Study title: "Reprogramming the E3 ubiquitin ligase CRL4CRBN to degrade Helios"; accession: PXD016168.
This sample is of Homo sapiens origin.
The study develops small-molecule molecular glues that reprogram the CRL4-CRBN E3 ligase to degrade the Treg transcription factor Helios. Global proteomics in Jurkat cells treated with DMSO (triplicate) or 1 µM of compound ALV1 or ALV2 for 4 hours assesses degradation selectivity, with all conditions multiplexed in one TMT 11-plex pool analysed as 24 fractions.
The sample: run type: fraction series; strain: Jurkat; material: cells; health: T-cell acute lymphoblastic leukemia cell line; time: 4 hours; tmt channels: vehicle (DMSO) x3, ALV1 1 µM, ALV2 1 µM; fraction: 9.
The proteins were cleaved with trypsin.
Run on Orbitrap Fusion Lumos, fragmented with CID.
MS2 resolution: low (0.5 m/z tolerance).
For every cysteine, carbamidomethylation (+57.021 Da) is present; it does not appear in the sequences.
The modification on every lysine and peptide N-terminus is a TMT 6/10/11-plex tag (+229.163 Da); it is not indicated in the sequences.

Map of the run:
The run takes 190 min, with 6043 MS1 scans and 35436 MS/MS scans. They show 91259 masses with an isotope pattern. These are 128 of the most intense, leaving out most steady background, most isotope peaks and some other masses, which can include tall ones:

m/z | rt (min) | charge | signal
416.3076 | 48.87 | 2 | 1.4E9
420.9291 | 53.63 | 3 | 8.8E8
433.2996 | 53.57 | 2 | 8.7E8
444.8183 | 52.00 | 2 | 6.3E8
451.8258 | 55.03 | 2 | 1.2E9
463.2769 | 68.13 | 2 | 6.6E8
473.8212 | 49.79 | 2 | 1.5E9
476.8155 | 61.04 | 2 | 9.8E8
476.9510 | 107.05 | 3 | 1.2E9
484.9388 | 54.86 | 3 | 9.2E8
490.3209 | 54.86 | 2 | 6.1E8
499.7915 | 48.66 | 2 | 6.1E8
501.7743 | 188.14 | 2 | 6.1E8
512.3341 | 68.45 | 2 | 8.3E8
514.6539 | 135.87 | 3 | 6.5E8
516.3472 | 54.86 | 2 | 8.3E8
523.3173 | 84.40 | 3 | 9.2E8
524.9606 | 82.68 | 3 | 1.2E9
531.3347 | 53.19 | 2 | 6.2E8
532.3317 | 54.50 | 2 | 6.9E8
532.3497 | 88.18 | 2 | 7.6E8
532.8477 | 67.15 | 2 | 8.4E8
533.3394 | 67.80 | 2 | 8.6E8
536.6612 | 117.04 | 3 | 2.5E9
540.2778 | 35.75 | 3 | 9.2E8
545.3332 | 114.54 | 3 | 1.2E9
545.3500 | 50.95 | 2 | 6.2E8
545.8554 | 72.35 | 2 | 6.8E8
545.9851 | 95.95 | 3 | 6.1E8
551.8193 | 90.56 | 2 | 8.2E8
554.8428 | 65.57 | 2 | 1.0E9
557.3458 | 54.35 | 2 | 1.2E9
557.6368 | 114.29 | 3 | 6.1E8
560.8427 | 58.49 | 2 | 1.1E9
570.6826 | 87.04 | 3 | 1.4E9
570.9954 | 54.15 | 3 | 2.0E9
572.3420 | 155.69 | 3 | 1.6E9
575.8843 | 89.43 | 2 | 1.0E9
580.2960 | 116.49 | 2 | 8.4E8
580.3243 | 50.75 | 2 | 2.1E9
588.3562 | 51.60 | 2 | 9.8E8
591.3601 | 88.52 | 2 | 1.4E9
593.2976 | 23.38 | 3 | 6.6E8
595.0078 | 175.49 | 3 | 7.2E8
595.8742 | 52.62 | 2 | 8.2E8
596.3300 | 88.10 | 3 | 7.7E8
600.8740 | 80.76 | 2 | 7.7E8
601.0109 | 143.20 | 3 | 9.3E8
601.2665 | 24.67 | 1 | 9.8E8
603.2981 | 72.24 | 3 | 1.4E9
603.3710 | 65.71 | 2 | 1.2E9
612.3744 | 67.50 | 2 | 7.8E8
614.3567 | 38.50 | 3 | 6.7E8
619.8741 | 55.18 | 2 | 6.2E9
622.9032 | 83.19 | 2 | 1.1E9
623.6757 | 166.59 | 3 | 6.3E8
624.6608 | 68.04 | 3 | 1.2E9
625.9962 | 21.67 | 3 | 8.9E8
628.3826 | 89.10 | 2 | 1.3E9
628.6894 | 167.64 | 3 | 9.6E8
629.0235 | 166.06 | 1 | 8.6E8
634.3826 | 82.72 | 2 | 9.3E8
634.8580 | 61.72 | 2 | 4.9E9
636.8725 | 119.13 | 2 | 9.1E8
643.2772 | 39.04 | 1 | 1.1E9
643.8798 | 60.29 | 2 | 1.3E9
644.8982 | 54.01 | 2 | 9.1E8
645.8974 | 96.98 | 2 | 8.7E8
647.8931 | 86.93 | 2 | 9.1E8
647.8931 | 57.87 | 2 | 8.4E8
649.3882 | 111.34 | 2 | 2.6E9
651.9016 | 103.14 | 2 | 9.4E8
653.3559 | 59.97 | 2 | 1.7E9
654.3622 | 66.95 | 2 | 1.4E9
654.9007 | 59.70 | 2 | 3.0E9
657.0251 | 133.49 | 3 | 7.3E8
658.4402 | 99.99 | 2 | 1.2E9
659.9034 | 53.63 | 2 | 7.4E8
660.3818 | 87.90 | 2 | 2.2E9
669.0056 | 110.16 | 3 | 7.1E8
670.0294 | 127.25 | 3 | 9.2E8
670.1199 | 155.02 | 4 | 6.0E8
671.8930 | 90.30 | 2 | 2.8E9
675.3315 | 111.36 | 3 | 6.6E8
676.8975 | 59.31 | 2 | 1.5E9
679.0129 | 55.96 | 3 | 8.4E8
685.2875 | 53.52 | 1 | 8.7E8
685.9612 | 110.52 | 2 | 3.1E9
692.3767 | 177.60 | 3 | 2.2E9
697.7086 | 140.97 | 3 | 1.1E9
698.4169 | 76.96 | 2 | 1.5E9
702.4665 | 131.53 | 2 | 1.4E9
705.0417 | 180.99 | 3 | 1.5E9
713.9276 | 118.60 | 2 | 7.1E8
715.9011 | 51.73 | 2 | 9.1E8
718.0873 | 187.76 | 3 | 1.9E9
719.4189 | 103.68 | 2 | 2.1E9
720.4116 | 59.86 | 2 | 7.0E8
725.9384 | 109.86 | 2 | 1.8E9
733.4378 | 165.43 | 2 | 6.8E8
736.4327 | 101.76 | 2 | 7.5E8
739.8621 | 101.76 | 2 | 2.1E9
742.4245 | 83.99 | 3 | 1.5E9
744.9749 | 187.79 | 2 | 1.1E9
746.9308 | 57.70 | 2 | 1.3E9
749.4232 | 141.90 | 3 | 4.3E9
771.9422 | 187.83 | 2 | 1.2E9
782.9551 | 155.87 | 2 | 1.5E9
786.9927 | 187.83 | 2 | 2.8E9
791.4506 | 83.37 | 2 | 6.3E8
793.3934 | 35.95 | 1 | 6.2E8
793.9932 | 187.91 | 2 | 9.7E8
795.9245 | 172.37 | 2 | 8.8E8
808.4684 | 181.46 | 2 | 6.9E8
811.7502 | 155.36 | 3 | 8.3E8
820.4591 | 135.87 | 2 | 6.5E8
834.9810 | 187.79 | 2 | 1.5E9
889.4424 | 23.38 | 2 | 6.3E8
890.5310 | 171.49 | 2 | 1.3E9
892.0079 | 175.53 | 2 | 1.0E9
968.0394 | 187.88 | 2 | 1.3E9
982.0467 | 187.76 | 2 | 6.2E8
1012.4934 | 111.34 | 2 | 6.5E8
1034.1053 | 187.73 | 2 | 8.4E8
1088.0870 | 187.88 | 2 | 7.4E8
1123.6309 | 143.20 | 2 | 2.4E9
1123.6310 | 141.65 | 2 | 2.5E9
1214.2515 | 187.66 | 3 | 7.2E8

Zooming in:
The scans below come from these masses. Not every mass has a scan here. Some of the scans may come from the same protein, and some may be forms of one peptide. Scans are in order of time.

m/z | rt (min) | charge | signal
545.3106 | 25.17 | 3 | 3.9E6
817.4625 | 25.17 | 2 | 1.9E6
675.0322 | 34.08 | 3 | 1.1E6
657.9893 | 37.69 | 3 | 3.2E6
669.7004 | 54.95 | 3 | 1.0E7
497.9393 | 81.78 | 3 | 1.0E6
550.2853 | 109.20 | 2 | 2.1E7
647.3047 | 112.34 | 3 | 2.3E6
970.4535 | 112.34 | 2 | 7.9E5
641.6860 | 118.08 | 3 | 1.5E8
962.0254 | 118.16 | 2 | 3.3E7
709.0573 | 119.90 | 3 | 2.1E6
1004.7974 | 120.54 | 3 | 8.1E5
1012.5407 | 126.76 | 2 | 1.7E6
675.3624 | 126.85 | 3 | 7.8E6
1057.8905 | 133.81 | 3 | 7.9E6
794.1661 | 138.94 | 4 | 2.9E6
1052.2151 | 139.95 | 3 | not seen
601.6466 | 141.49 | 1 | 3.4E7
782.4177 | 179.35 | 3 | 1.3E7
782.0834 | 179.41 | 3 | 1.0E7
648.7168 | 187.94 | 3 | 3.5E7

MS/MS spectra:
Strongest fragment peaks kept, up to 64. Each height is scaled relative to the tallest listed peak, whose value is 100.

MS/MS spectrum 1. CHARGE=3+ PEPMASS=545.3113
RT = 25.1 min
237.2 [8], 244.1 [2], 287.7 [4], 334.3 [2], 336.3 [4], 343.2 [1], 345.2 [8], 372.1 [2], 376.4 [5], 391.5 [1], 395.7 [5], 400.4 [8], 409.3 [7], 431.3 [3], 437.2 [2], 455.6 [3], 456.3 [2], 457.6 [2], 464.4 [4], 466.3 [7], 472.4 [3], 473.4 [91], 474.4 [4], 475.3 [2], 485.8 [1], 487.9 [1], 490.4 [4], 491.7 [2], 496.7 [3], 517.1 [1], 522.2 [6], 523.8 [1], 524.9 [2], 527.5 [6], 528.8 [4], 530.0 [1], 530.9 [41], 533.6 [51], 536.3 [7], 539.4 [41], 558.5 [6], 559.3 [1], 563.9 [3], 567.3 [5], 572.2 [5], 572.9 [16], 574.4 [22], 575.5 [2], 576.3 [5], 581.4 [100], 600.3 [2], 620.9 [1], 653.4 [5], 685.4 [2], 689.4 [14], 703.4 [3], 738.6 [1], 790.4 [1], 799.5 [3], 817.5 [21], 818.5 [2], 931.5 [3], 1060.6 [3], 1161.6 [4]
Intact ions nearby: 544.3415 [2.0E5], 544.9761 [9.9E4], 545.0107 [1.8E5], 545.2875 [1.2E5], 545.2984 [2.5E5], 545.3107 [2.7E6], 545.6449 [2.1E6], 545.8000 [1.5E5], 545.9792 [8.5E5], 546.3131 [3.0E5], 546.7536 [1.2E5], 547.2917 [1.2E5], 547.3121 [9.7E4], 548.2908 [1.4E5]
Best hit: SSATIQNETPK
Assignment confidence: secure
Could also be: nothing close
Fragment matches:
m/z 473.4: y2
m/z 237.2: y2^2+
m/z 574.4: y3
m/z 287.7: y3^2+
m/z 703.4: y4
m/z 576.3: b4
m/z 689.4: b5
m/z 345.2: b5^2+
m/z 931.5: b7
m/z 466.3: b7^2+
m/z 1060.6: b8
m/z 530.9: b8^2+
m/z 1161.6: b9
m/z 581.4: b9^2+
m/z 685.4: y4-18
m/z 336.3: b5-18^2+
m/z 400.4: b6-18^2+ or y5-18^2+
m/z 817.5: y5 or b6
m/z 539.4: p-18^3+
m/z 474.4: y2 M+1
m/z 575.5: y3 M+1

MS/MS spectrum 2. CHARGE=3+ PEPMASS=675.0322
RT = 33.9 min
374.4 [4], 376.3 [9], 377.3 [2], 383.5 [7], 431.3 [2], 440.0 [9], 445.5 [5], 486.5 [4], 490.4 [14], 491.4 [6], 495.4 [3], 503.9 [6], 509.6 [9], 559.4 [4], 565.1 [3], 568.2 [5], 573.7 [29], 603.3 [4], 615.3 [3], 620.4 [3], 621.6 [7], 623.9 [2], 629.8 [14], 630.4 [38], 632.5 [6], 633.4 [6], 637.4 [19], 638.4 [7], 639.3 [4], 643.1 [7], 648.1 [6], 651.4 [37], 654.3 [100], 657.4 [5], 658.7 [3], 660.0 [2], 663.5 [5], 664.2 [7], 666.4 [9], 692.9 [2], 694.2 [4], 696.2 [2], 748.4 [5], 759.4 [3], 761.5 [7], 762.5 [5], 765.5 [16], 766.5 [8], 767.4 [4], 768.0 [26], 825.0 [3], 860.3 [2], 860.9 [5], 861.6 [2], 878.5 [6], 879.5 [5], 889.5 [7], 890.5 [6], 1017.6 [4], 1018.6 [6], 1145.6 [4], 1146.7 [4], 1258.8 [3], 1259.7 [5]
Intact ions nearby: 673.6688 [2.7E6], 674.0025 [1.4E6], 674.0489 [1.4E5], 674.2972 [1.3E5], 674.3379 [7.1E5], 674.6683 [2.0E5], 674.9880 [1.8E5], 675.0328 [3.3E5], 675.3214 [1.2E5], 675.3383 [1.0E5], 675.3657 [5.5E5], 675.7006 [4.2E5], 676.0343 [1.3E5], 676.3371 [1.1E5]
Best hit: QQFQQQQLQM[Oxidation]NK
Assignment confidence: secure
Could also be: nothing close
Fragment matches:
m/z 376.3: y1
m/z 490.4: y2
m/z 637.4: y3
m/z 765.5: y4
m/z 878.5: y5
m/z 440.0: y5^2+
m/z 503.9: y6^2+
m/z 633.4: b3
m/z 761.5: b4
m/z 889.5: b5
m/z 1017.6: b6
m/z 509.6: b6^2+
m/z 1145.6: b7
m/z 573.7: b7^2+
m/z 1258.8: b8
m/z 629.8: b8^2+
m/z 620.4: y3-17
m/z 748.4: y4-17
m/z 377.3: y1 M+1
m/z 491.4: y2 M+1
m/z 638.4: y3 M+1
m/z 766.5: y4 M+1

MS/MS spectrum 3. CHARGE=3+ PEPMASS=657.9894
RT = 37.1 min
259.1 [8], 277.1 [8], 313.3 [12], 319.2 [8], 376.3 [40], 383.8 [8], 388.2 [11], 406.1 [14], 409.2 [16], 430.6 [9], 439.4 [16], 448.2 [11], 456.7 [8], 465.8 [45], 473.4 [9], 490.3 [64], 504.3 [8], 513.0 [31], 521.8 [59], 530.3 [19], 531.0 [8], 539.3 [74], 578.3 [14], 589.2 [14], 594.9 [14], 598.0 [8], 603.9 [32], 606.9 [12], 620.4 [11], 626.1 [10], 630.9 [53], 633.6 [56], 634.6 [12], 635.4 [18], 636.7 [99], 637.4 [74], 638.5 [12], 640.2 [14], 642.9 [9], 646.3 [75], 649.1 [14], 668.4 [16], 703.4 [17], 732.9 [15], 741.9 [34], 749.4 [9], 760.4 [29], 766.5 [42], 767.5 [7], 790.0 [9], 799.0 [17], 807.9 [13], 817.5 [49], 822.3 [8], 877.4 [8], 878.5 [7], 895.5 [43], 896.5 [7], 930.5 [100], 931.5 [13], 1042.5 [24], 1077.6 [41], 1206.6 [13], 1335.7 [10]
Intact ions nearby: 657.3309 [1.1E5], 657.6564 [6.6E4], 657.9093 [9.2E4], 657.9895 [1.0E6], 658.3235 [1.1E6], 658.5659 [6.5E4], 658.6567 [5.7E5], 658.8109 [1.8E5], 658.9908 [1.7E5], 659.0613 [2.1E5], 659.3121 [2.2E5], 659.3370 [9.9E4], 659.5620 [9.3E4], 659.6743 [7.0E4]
Best hit: ASSGGGGGGLM[Oxidation]EEM[Oxidation]NK
Assignment confidence: secure
Could also be: nothing close
Fragment matches:
m/z 376.3: y1
m/z 490.3: y2
m/z 637.4: y3
m/z 319.2: y3^2+
m/z 766.5: y4
m/z 383.8: y4^2+
m/z 895.5: y5
m/z 1042.5: y6
m/z 521.8: y6^2+
m/z 578.3: y7^2+
m/z 606.9: y8^2+
m/z 635.4: y9^2+
m/z 388.2: b2
m/z 589.2: b5
m/z 646.3: b6
m/z 703.4: b7
m/z 760.4: b8
m/z 817.5: b9
m/z 409.2: b9^2+
m/z 930.5: b10
m/z 465.8: b10^2+
m/z 1077.6: b11
m/z 539.3: b11^2+
m/z 1206.6: b12
m/z 603.9: b12^2+
m/z 1335.7: b13
m/z 668.4: b13^2+
m/z 741.9: b14^2+
m/z 799.0: b15^2+
m/z 473.4: y2-17
m/z 620.4: y3-17
m/z 877.4: y5-18
m/z 598.0: y8-18^2+
m/z 530.3: b11-18^2+
m/z 594.9: b12-18^2+
m/z 732.9: b14-18^2+
m/z 790.0: b15-18^2+
m/z 504.3: a4
m/z 749.4: y13^2+ or y4-17
m/z 638.5: y3 M+1
m/z 767.5: y4 M+1
m/z 896.5: y5 M+1
m/z 931.5: b10 M+1

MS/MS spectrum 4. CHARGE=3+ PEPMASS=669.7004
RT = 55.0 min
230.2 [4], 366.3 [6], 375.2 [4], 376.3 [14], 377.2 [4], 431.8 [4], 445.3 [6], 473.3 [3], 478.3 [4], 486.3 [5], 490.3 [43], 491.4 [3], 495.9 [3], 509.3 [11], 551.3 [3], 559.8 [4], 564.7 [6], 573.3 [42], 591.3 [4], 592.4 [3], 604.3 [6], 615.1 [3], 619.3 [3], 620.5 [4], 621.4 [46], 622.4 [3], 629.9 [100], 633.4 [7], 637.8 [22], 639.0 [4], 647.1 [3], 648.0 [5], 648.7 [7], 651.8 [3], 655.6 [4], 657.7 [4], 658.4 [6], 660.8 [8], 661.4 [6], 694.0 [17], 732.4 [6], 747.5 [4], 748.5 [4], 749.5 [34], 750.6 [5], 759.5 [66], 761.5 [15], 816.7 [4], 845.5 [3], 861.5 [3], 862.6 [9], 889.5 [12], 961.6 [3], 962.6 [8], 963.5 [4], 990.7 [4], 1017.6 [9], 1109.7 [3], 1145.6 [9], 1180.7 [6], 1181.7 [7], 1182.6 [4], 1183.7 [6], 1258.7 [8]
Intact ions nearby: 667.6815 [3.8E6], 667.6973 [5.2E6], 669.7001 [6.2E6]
Against scan 2, this peptide measures about 16.00 Da lighter. Recurring here: that scan's b6, b6^2+, b7, b7^2+, b8, b8^2+, y1 and y2. Shifted by that mass, divided by the ion's charge: scan 2's y3 to 621.4, y4 to 749.5, y5 to 862.6, y5^2+ to 431.8, y6^2+ to 495.9.
Best hit: QQFQQQQLQMNK
Assignment confidence: secure
Could also be: nothing close
Fragment matches:
m/z 376.3: y1
m/z 490.3: y2
m/z 621.4: y3
m/z 749.5: y4
m/z 375.2: y4^2+
m/z 862.6: y5
m/z 431.8: y5^2+
m/z 990.7: y6
m/z 495.9: y6^2+
m/z 559.8: y7^2+
m/z 486.3: b2
m/z 633.4: b3
m/z 889.5: b5
m/z 1017.6: b6
m/z 509.3: b6^2+
m/z 1145.6: b7
m/z 573.3: b7^2+
m/z 1258.7: b8
m/z 629.9: b8^2+
m/z 694.0: b9^2+
m/z 759.5: b10^2+
m/z 604.3: y3-17
m/z 732.4: y4-17
m/z 845.5: y5-17
m/z 861.5: a5
m/z 761.5: b4 or y10^2+
m/z 377.2: y1 M+1
m/z 491.4: y2 M+1
m/z 622.4: y3 M+1
m/z 750.6: y4 M+1

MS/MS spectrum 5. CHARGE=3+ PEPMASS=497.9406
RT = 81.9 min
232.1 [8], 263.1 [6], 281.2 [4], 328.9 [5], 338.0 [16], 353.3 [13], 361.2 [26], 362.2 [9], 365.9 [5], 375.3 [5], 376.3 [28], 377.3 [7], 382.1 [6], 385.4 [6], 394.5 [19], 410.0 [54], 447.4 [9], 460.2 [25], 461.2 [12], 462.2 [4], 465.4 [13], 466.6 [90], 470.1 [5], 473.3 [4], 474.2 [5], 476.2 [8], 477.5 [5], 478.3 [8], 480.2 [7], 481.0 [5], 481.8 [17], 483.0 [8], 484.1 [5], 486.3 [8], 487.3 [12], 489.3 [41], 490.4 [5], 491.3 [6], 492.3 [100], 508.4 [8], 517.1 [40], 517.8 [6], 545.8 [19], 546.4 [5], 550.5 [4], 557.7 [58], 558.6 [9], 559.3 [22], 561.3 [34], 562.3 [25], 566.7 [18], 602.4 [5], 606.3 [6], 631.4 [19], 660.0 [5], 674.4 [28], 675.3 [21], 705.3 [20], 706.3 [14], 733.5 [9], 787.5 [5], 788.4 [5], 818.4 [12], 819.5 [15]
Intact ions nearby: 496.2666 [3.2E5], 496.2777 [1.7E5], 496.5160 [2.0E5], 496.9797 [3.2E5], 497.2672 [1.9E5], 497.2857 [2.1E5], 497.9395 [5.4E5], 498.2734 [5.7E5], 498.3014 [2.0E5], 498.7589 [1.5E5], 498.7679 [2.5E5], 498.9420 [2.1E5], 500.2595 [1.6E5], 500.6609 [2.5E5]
Best hit: DTCVILTVEGR
Assignment confidence: secure
Could also be: nothing close
Fragment matches:
m/z 232.1: y2
m/z 361.2: y3
m/z 460.2: y4
m/z 561.3: y5
m/z 281.2: y5^2+
m/z 674.4: y6
m/z 338.0: y6^2+
m/z 787.5: y7
m/z 394.5: y7^2+
m/z 606.3: b3
m/z 705.3: b4
m/z 818.4: b5
m/z 410.0: b5^2+
m/z 466.6: b6^2+
m/z 517.1: b7^2+
m/z 492.3: p-18^3+
m/z 362.2: y3 M+1

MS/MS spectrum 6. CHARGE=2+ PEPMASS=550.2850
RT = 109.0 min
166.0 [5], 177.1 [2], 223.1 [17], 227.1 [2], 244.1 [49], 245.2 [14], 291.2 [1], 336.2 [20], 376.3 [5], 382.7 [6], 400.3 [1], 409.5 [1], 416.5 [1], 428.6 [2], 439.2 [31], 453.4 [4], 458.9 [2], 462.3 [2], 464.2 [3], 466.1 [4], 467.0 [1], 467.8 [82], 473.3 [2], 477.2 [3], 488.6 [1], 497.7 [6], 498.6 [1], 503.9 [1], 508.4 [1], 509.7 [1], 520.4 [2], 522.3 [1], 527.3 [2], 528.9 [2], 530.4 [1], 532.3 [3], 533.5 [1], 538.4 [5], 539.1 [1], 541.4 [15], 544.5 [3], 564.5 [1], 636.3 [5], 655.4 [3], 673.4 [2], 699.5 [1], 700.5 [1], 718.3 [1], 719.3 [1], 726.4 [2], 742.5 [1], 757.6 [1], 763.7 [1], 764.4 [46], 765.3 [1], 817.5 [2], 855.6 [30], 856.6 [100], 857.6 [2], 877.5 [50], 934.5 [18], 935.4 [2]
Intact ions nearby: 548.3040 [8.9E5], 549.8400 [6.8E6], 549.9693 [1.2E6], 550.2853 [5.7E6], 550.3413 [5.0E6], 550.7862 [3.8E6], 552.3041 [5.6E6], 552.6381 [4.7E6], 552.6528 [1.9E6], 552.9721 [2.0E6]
Best hit: QDYQLGF
Assignment confidence: secure
Could also be: nothing close
Fragment matches:
m/z 166.0: y1
m/z 223.1: y2
m/z 336.2: y3
m/z 464.2: y4
m/z 636.3: b3
m/z 764.4: b4
m/z 877.5: b5
m/z 934.5: b6
m/z 541.4: p-18^2+
m/z 765.3: b4 M+1
m/z 935.4: b6 M+1

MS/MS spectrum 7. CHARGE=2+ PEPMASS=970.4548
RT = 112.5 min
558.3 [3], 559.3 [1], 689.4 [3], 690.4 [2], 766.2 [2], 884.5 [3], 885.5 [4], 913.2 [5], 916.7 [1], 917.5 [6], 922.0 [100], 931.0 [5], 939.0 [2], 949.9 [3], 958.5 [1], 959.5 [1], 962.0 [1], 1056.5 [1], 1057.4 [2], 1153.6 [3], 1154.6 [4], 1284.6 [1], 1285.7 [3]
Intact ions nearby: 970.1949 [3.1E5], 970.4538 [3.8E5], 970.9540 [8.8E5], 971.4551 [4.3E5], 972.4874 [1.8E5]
Best hit: CVS[Phospho]MPGDISGLQGGPR
Assignment confidence: probable
Could also be: nothing close
Fragment matches:
m/z 884.5: y9
m/z 1153.6: y12
m/z 558.3: b3-98
m/z 689.4: b4-98
m/z 958.5: b7-98
m/z 1285.7: a10
m/z 559.3: b3-98 M+1

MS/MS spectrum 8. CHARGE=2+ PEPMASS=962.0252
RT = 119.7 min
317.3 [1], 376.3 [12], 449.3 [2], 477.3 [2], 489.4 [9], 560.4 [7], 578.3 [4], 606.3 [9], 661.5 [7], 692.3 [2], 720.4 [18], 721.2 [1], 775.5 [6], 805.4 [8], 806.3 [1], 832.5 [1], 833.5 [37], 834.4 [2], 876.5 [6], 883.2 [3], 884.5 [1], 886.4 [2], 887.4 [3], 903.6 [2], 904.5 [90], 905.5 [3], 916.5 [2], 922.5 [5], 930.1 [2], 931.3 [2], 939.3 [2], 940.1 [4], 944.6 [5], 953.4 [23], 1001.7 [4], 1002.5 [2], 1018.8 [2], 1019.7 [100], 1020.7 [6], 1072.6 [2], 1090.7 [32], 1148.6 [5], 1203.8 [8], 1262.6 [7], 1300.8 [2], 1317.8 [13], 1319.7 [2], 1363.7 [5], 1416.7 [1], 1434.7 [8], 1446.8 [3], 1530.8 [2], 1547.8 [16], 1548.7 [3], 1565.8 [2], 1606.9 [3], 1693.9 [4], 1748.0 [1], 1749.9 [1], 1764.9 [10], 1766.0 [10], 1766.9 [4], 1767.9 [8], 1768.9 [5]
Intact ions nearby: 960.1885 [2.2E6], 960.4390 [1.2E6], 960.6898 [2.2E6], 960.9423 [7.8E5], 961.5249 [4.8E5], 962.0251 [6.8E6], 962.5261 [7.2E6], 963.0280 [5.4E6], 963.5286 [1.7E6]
Best hit: SCENLAPFNTALK
Assignment confidence: secure
Could also be: nothing close
Fragment matches:
m/z 376.3: y1
m/z 489.4: y2
m/z 560.4: y3
m/z 661.5: y4
m/z 775.5: y5
m/z 922.5: y6
m/z 1019.7: y7
m/z 1090.7: y8
m/z 1203.8: y9
m/z 1317.8: y10
m/z 1446.8: y11
m/z 1606.9: y12
m/z 477.3: b2
m/z 606.3: b3
m/z 720.4: b4
m/z 833.5: b5
m/z 904.5: b6
m/z 1148.6: b8
m/z 1262.6: b9
m/z 1363.7: b10
m/z 1434.7: b11
m/z 1547.8: b12
m/z 1072.6: y8-18
m/z 1300.8: y10-17
m/z 886.4: b6-18
m/z 887.4: b6-17
m/z 1416.7: b11-18
m/z 1530.8: b12-17
m/z 449.3: a2
m/z 578.3: a3
m/z 805.4: a5
m/z 876.5: a6
m/z 953.4: p-18^2+
m/z 721.2: b4 M+1
m/z 834.4: b5 M+1
m/z 1020.7: y7 M+1
m/z 1548.7: b12 M+1

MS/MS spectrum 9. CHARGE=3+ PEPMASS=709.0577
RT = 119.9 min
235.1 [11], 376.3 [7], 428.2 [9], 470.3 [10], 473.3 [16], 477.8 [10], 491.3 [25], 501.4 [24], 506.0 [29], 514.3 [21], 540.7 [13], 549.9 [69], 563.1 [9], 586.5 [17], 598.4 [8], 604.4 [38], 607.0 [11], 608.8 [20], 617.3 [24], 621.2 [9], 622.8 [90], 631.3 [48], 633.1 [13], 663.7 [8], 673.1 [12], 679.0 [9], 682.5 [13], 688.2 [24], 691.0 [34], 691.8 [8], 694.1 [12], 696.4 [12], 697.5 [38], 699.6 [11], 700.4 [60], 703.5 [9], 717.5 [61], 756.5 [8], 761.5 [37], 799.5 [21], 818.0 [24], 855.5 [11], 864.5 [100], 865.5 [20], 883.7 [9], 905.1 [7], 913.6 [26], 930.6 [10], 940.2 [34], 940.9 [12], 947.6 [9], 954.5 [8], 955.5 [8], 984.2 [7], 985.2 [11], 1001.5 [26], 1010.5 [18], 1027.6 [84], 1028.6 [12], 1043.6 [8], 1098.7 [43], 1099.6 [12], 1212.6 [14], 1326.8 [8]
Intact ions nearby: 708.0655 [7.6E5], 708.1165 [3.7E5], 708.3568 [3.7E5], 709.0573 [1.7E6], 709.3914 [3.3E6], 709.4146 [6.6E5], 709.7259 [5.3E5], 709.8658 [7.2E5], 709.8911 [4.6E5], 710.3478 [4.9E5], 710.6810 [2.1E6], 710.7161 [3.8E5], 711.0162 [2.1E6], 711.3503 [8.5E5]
Best hit: SVGLNVNNPHFLIMQGR
Assignment confidence: secure
Could also be: nothing close
Fragment matches:
m/z 491.3: y4
m/z 604.4: y5
m/z 717.5: y6
m/z 864.5: y7
m/z 1001.5: y8
m/z 501.4: y8^2+
m/z 1098.7: y9
m/z 549.9: y9^2+
m/z 1212.6: y10
m/z 607.0: y10^2+
m/z 1326.8: y11
m/z 663.7: y11^2+
m/z 855.5: y15^2+
m/z 905.1: y16^2+
m/z 473.3: b3
m/z 586.5: b4
m/z 700.4: b5
m/z 799.5: b6
m/z 913.6: b7
m/z 1027.6: b8
m/z 563.1: b9^2+
m/z 631.3: b10^2+
m/z 761.5: b12^2+
m/z 818.0: b13^2+
m/z 883.7: b14^2+
m/z 947.6: b15^2+
m/z 682.5: b5-18
m/z 1010.5: b8-17
m/z 514.3: b8^2+ or y13^3+
m/z 622.8: b10-18^2+ or b10-17^2+
m/z 703.5: p-18^3+
m/z 865.5: y7 M+1
m/z 1028.6: b8 M+1
m/z 1099.6: y9 M+1

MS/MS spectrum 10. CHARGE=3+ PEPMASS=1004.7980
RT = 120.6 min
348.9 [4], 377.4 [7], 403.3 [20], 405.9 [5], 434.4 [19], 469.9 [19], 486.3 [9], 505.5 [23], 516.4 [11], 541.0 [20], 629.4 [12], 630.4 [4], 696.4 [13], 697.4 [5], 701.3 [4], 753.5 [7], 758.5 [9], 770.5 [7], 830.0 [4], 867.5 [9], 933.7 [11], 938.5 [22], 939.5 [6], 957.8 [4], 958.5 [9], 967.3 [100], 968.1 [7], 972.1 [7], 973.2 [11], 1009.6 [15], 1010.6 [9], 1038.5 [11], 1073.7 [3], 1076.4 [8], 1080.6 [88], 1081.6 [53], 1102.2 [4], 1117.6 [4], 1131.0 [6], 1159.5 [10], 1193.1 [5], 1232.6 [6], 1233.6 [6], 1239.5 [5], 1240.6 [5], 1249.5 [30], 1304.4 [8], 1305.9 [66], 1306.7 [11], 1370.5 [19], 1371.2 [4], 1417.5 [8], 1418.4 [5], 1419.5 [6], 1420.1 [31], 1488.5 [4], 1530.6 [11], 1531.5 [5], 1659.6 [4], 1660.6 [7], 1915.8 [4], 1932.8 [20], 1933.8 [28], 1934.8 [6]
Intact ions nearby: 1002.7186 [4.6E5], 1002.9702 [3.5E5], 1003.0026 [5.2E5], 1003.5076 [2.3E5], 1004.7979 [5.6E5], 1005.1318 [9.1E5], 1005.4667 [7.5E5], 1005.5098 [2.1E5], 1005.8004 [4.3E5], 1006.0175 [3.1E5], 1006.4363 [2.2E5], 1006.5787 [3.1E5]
Best hit: AAGGPLGGGAAAPEDDDEDDDEELLEVR
Assignment confidence: secure
Could also be: nothing close
Fragment matches:
m/z 403.3: y3
m/z 516.4: y4
m/z 629.4: y5
m/z 758.5: y6
m/z 1117.6: y9
m/z 1232.6: y10
m/z 1932.8: y16
m/z 967.3: y16^2+
m/z 1073.7: y19^2+
m/z 1102.2: y20^2+
m/z 1159.5: y22^2+
m/z 486.3: b4
m/z 696.4: b6
m/z 348.9: b6^2+
m/z 753.5: b7
m/z 377.4: b7^2+
m/z 867.5: b9
m/z 434.4: b9^2+
m/z 938.5: b10
m/z 469.9: b10^2+
m/z 1009.6: b11
m/z 505.5: b11^2+
m/z 1080.6: b12
m/z 541.0: b12^2+
m/z 1249.5: b24^2+
m/z 1305.9: b25^2+
m/z 1370.5: b26^2+
m/z 1420.1: b27^2+
m/z 1915.8: y16-17
m/z 630.4: y5 M+1
m/z 697.4: b6 M+1
m/z 1010.6: b11 M+1
m/z 1081.6: b12 M+1
m/z 1933.8: y16 M+1

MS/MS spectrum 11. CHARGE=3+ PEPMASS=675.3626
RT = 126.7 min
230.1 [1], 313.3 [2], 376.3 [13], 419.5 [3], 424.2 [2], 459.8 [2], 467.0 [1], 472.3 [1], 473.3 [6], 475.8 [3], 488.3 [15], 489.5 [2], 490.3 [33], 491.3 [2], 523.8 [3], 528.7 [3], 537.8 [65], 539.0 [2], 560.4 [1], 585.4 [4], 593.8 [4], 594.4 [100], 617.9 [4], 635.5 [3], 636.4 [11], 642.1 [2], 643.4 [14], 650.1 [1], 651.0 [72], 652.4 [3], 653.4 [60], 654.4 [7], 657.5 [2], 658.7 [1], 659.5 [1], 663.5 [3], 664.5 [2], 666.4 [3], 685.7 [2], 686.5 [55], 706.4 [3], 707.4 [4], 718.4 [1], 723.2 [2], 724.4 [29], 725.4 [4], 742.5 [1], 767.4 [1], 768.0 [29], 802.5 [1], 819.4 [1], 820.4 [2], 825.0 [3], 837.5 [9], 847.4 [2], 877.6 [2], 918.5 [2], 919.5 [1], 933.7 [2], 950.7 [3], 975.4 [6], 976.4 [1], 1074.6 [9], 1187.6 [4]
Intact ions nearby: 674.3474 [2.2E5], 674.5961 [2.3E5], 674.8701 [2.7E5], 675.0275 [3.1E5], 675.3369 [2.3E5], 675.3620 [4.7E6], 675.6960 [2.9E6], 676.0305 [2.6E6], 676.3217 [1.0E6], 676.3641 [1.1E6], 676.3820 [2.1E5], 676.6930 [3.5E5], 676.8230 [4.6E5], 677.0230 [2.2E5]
Best hit: CCPAEAGVLLAYNK
Assignment confidence: secure
Could also be: nothing close
Fragment matches:
m/z 376.3: y1
m/z 490.3: y2
m/z 653.4: y3
m/z 724.4: y4
m/z 837.5: y5
m/z 419.5: y5^2+
m/z 950.7: y6
m/z 475.8: y6^2+
m/z 718.4: b4
m/z 847.4: b5
m/z 918.5: b6
m/z 975.4: b7
m/z 488.3: b7^2+
m/z 1074.6: b8
m/z 537.8: b8^2+
m/z 1187.6: b9
m/z 594.4: b9^2+
m/z 651.0: b10^2+
m/z 686.5: b11^2+
m/z 768.0: b12^2+
m/z 825.0: b13^2+
m/z 473.3: y2-17
m/z 635.5: y3-18
m/z 636.4: y3-17
m/z 706.4: y4-18
m/z 707.4: y4-17
m/z 820.4: y5-17
m/z 528.7: b8-18^2+
m/z 585.4: b9-18^2+
m/z 491.3: y2 M+1
m/z 654.4: y3 M+1
m/z 725.4: y4 M+1
m/z 919.5: b6 M+1
m/z 976.4: b7 M+1

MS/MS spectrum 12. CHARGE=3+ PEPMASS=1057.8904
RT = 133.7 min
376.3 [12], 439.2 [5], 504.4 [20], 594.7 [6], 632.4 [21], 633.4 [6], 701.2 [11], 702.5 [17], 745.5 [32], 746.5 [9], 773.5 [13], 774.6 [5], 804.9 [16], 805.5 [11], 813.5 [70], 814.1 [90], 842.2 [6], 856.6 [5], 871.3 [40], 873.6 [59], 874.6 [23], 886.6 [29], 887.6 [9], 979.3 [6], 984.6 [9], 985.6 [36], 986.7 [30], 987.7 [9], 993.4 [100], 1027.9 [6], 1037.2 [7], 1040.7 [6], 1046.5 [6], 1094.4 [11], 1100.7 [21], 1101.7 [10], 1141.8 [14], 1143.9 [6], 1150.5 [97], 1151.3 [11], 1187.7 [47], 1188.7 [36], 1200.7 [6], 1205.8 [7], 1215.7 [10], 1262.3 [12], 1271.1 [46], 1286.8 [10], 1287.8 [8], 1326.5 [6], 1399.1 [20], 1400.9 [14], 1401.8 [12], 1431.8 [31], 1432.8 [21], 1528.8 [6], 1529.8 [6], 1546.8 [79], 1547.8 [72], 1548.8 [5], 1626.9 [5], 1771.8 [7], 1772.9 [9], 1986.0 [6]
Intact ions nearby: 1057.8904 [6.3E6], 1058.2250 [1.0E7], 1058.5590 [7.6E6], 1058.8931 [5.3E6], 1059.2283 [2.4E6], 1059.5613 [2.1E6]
Best hit: SNGTIALVDDSEDPGANVSNIQLQQK
Assignment confidence: secure
Could also be: nothing close
Fragment matches:
m/z 376.3: y1
m/z 504.4: y2
m/z 632.4: y3
m/z 745.5: y4
m/z 873.6: y5
m/z 986.7: y6
m/z 1187.7: y8
m/z 594.7: y8^2+
m/z 1286.8: y9
m/z 1400.9: y10
m/z 701.2: y10^2+
m/z 813.5: y13^2+
m/z 871.3: y14^2+
m/z 979.3: y16^2+
m/z 1094.4: y18^2+
m/z 1143.9: y19^2+
m/z 702.5: b5
m/z 773.5: b6
m/z 886.6: b7
m/z 985.6: b8
m/z 1215.7: b10
m/z 1431.8: b12
m/z 1546.8: b13
m/z 1771.8: b16
m/z 993.4: b18^2+
m/z 1150.5: b21^2+
m/z 1271.1: b23^2+
m/z 1399.1: b25^2+
m/z 856.6: y5-17
m/z 1529.8: b13-17
m/z 1100.7: b9 or y7
m/z 633.4: y3 M+1
m/z 746.5: y4 M+1
m/z 774.6: b6 M+1
m/z 874.6: y5 M+1
m/z 887.6: b7 M+1
m/z 987.7: y6 M+1
m/z 1188.7: y8 M+1
m/z 1287.8: y9 M+1
m/z 1401.8: y10 M+1
m/z 1432.8: b12 M+1
m/z 1547.8: b13 M+1
m/z 1772.9: b16 M+1

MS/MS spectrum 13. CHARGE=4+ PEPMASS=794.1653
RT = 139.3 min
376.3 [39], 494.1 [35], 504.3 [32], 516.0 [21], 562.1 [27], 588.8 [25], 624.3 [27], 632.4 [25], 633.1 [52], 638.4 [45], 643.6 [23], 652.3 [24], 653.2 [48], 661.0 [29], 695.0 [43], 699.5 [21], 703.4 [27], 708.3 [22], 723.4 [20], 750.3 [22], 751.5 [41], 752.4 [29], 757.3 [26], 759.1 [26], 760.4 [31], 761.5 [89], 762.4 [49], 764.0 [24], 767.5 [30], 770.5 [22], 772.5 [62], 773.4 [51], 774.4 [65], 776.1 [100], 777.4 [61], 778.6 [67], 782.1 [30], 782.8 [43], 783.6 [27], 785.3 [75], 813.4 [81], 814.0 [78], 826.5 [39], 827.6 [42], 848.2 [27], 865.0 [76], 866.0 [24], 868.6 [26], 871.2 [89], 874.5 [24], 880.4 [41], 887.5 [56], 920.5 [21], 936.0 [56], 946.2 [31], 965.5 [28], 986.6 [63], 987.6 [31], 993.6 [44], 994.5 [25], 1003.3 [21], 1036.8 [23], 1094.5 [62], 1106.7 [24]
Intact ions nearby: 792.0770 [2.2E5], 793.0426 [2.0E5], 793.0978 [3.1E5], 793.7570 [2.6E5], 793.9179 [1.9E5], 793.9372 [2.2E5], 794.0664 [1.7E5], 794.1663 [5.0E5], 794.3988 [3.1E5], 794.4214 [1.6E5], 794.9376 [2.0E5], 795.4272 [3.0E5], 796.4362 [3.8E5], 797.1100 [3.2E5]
Best hit: SN[Deamidated]GTIALVDDSEDPGANVSNIQLQQK as its M+1 isotope
Assignment confidence: uncertain
Could also be: nothing close
Fragment matches:
m/z 376.3: y1
m/z 504.3: y2
m/z 632.4: y3
m/z 813.4: y13^2+
m/z 871.2: y14^2+
m/z 936.0: y15^2+
m/z 703.4: b5
m/z 887.5: b7
m/z 993.6: b18^2+
m/z 774.4: b6 or b13^2+
m/z 986.6: y6 or b8
m/z 1036.8: y17^2+ or b19^2+

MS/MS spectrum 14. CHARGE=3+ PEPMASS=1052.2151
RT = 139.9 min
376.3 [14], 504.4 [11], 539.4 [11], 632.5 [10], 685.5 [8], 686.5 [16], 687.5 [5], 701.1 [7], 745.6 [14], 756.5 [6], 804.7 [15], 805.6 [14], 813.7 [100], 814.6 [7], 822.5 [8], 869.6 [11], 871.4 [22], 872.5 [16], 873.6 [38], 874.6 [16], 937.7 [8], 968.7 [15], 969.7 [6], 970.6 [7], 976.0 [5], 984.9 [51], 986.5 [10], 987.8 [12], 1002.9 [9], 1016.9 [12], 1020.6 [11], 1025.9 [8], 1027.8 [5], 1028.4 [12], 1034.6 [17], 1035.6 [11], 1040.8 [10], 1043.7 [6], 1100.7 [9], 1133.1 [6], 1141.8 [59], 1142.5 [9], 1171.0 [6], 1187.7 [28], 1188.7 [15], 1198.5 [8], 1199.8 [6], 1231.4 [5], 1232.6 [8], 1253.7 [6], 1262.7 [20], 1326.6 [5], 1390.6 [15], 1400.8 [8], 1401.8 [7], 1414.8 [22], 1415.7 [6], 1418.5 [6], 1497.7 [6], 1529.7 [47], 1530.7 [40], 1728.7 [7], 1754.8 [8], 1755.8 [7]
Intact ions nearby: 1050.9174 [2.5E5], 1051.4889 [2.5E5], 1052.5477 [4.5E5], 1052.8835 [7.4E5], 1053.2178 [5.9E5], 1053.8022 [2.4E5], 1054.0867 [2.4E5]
Compared with scan 12, the neutral mass is about 17.03 Da lighter. Recurring here: scan 12's y4, y5, y6, y8, y10, y10^2+, y13^2+ and y14^2+. Shifted by that mass: scan 12's b5 to 685.5, b6 to 756.5, b7 to 869.6, b12 to 1414.8, b13 to 1529.7.
Best hit: SN[Ammonia-loss]GTIALVDDSEDPGANVSNIQLQQK
Assignment confidence: favoured
Could also be: nothing close
Fragment matches:
m/z 376.3: y1
m/z 504.4: y2
m/z 632.5: y3
m/z 745.6: y4
m/z 873.6: y5
m/z 986.5: y6
m/z 1100.7: y7
m/z 1187.7: y8
m/z 1400.8: y10
m/z 701.1: y10^2+
m/z 813.7: y13^2+
m/z 871.4: y14^2+
m/z 685.5: b5
m/z 756.5: b6
m/z 869.6: b7
m/z 1414.8: b12
m/z 1529.7: b13
m/z 1754.8: b16
m/z 984.9: b18^2+
m/z 1141.8: b21^2+
m/z 1390.6: b25^2+
m/z 1027.8: y17-18^2+
m/z 968.7: b8 or y6-18
m/z 874.6: y5 M+1
m/z 1188.7: y8 M+1
m/z 1401.8: y10 M+1
m/z 1415.7: b12 M+1
m/z 1530.7: b13 M+1
m/z 1755.8: b16 M+1

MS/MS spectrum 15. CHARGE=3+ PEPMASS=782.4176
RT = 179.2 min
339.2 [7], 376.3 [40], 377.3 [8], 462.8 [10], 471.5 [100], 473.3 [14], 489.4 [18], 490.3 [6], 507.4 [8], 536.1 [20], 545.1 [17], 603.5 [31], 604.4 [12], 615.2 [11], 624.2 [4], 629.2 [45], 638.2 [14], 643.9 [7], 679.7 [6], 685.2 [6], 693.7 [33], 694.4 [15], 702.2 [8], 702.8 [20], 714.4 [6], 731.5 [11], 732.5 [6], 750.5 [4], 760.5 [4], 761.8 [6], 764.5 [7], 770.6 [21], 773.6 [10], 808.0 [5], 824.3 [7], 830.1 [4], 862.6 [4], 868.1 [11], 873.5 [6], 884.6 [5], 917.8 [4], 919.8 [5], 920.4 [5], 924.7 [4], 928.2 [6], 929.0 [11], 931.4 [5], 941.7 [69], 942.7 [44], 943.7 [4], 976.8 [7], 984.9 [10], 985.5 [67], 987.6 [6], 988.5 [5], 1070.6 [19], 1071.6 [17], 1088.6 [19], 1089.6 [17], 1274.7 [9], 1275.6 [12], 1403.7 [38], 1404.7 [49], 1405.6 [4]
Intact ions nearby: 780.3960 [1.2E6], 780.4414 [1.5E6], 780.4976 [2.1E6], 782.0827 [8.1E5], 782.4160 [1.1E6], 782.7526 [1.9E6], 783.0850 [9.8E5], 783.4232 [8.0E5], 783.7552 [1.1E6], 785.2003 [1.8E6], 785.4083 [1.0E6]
Best hit: GWPDSTNTWEPLQNLK as its M+1 isotope
Assignment confidence: favoured
Could also be: GWPDSTN[Deamidated]TWEPLQNLK [outside chance]
Fragment matches, taking the likeliest candidate:
m/z 376.3: y1
m/z 489.4: y2
m/z 603.5: y3
m/z 731.5: y4
m/z 941.7: y6
m/z 1070.6: y7
m/z 629.2: y8^2+
m/z 473.3: b2
m/z 873.5: b6
m/z 987.6: b7
m/z 1088.6: b8
m/z 545.1: b8^2+
m/z 1274.7: b9
m/z 638.2: b9^2+
m/z 1403.7: b10
m/z 702.8: b10^2+
m/z 984.9: b15^2+
m/z 924.7: y6-17
m/z 693.7: b10-18^2+
m/z 862.6: b13-18^2+
m/z 471.5: y6^2+ or y2-18
m/z 536.1: y7^2+ or b8-18^2+
m/z 377.3: y1 M+1
m/z 490.3: y2 M+1
m/z 604.4: y3 M+1
m/z 732.5: y4 M+1
m/z 942.7: y6 M+1

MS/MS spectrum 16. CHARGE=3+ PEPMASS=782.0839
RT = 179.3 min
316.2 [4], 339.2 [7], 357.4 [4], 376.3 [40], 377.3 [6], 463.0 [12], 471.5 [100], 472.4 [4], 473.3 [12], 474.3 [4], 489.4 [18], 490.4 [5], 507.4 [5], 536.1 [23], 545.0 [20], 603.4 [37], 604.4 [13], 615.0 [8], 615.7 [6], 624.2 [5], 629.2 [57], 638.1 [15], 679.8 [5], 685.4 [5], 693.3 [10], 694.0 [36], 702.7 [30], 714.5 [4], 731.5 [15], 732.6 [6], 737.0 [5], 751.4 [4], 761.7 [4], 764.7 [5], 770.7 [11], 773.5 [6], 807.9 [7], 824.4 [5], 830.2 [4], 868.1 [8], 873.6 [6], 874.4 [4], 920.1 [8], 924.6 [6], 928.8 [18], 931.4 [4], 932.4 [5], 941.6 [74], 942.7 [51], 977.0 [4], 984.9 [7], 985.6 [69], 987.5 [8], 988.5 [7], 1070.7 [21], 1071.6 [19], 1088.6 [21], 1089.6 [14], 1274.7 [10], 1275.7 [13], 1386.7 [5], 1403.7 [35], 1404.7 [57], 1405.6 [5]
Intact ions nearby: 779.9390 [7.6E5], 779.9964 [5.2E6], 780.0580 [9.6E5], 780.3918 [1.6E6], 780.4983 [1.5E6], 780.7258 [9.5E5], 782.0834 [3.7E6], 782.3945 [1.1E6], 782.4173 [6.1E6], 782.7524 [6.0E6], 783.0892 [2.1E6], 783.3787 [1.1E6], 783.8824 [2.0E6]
Best hit: GWPDSTNTWEPLQNLK
Assignment confidence: secure
Could also be: nothing close
Fragment matches:
m/z 376.3: y1
m/z 489.4: y2
m/z 603.4: y3
m/z 731.5: y4
m/z 941.6: y6
m/z 471.5: y6^2+
m/z 1070.7: y7
m/z 629.2: y8^2+
m/z 473.3: b2
m/z 685.4: b4
m/z 873.6: b6
m/z 987.5: b7
m/z 1088.6: b8
m/z 545.0: b8^2+
m/z 1274.7: b9
m/z 638.1: b9^2+
m/z 1403.7: b10
m/z 702.7: b10^2+
m/z 928.8: b14^2+
m/z 714.5: y4-17
m/z 924.6: y6-17
m/z 1386.7: b10-17
m/z 693.3: b10-18^2+
m/z 536.1: y7^2+ or b8-18^2+
m/z 377.3: y1 M+1
m/z 474.3: b2 M+1
m/z 490.4: y2 M+1
m/z 604.4: y3 M+1
m/z 732.6: y4 M+1
m/z 942.7: y6 M+1
m/z 1089.6: b8 M+1

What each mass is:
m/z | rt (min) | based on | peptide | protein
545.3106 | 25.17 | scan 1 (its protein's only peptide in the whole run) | SSATIQNETPK | FAM76B (rests on one peptide)
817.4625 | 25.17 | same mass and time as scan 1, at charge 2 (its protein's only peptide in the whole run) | SSATIQNETPK | FAM76B (rests on one peptide)
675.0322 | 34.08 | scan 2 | QQFQQQQLQM[Oxidation]NK | HDAC4
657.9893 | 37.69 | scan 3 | ASSGGGGGGLM[Oxidation]EEM[Oxidation]NK | EVL
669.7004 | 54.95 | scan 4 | QQFQQQQLQMNK | HDAC4
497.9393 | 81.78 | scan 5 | DTCVILTVEGR | DHX35
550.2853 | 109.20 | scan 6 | QDYQLGF | AIMP2
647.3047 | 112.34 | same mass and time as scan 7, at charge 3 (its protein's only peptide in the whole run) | CVS[Phospho]MPGDISGLQGGPR | PNPLA6 (rests on one peptide)
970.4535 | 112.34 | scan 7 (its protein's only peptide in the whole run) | CVS[Phospho]MPGDISGLQGGPR | PNPLA6 (rests on one peptide)
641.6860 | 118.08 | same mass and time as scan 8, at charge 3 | SCENLAPFNTALK | AIMP2
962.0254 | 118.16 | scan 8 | SCENLAPFNTALK | AIMP2
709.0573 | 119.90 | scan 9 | SVGLNVNNPHFLIMQGR | SMC2
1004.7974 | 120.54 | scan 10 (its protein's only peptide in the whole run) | AAGGPLGGGAAAPEDDDEDDDEELLEVR | SOX12 (rests on one peptide)
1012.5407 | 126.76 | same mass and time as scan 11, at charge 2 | CCPAEAGVLLAYNK | SUV39H2
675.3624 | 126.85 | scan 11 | CCPAEAGVLLAYNK | SUV39H2
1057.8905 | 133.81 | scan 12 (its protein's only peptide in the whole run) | SNGTIALVDDSEDPGANVSNIQLQQK | CCDC91 (rests on one peptide)
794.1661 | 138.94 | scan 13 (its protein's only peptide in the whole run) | SN[Deamidated]GTIALVDDSEDPGANVSNIQLQQK as its M+1 isotope (uncertain) | CCDC91, if the peptide is right (rests on one peptide)
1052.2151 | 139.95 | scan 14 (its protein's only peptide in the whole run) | SN[Ammonia-loss]GTIALVDDSEDPGANVSNIQLQQK (uncertain) | CCDC91, if the peptide is right (rests on one peptide)
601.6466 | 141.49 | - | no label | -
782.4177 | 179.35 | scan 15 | GWPDSTNTWEPLQNLK as its M+1 isotope (uncertain) | SUV39H2
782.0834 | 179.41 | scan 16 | GWPDSTNTWEPLQNLK | SUV39H2
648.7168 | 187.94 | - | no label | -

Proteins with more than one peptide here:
- Scans 6 and 8: 2 peptides of Aminoacyl tRNA synthase complex-interacting multifunctional protein 2 (AIMP2, Q13155). These scans cover residues 179-185 and 305-317 of its 320 residues.
- Scans 11, 15 and 16: 2 peptides of Histone-lysine N-methyltransferase SUV39H2 (SUV39H2, Q9H5I1). These scans cover residues 70-85 and 201-214 of its 410 residues.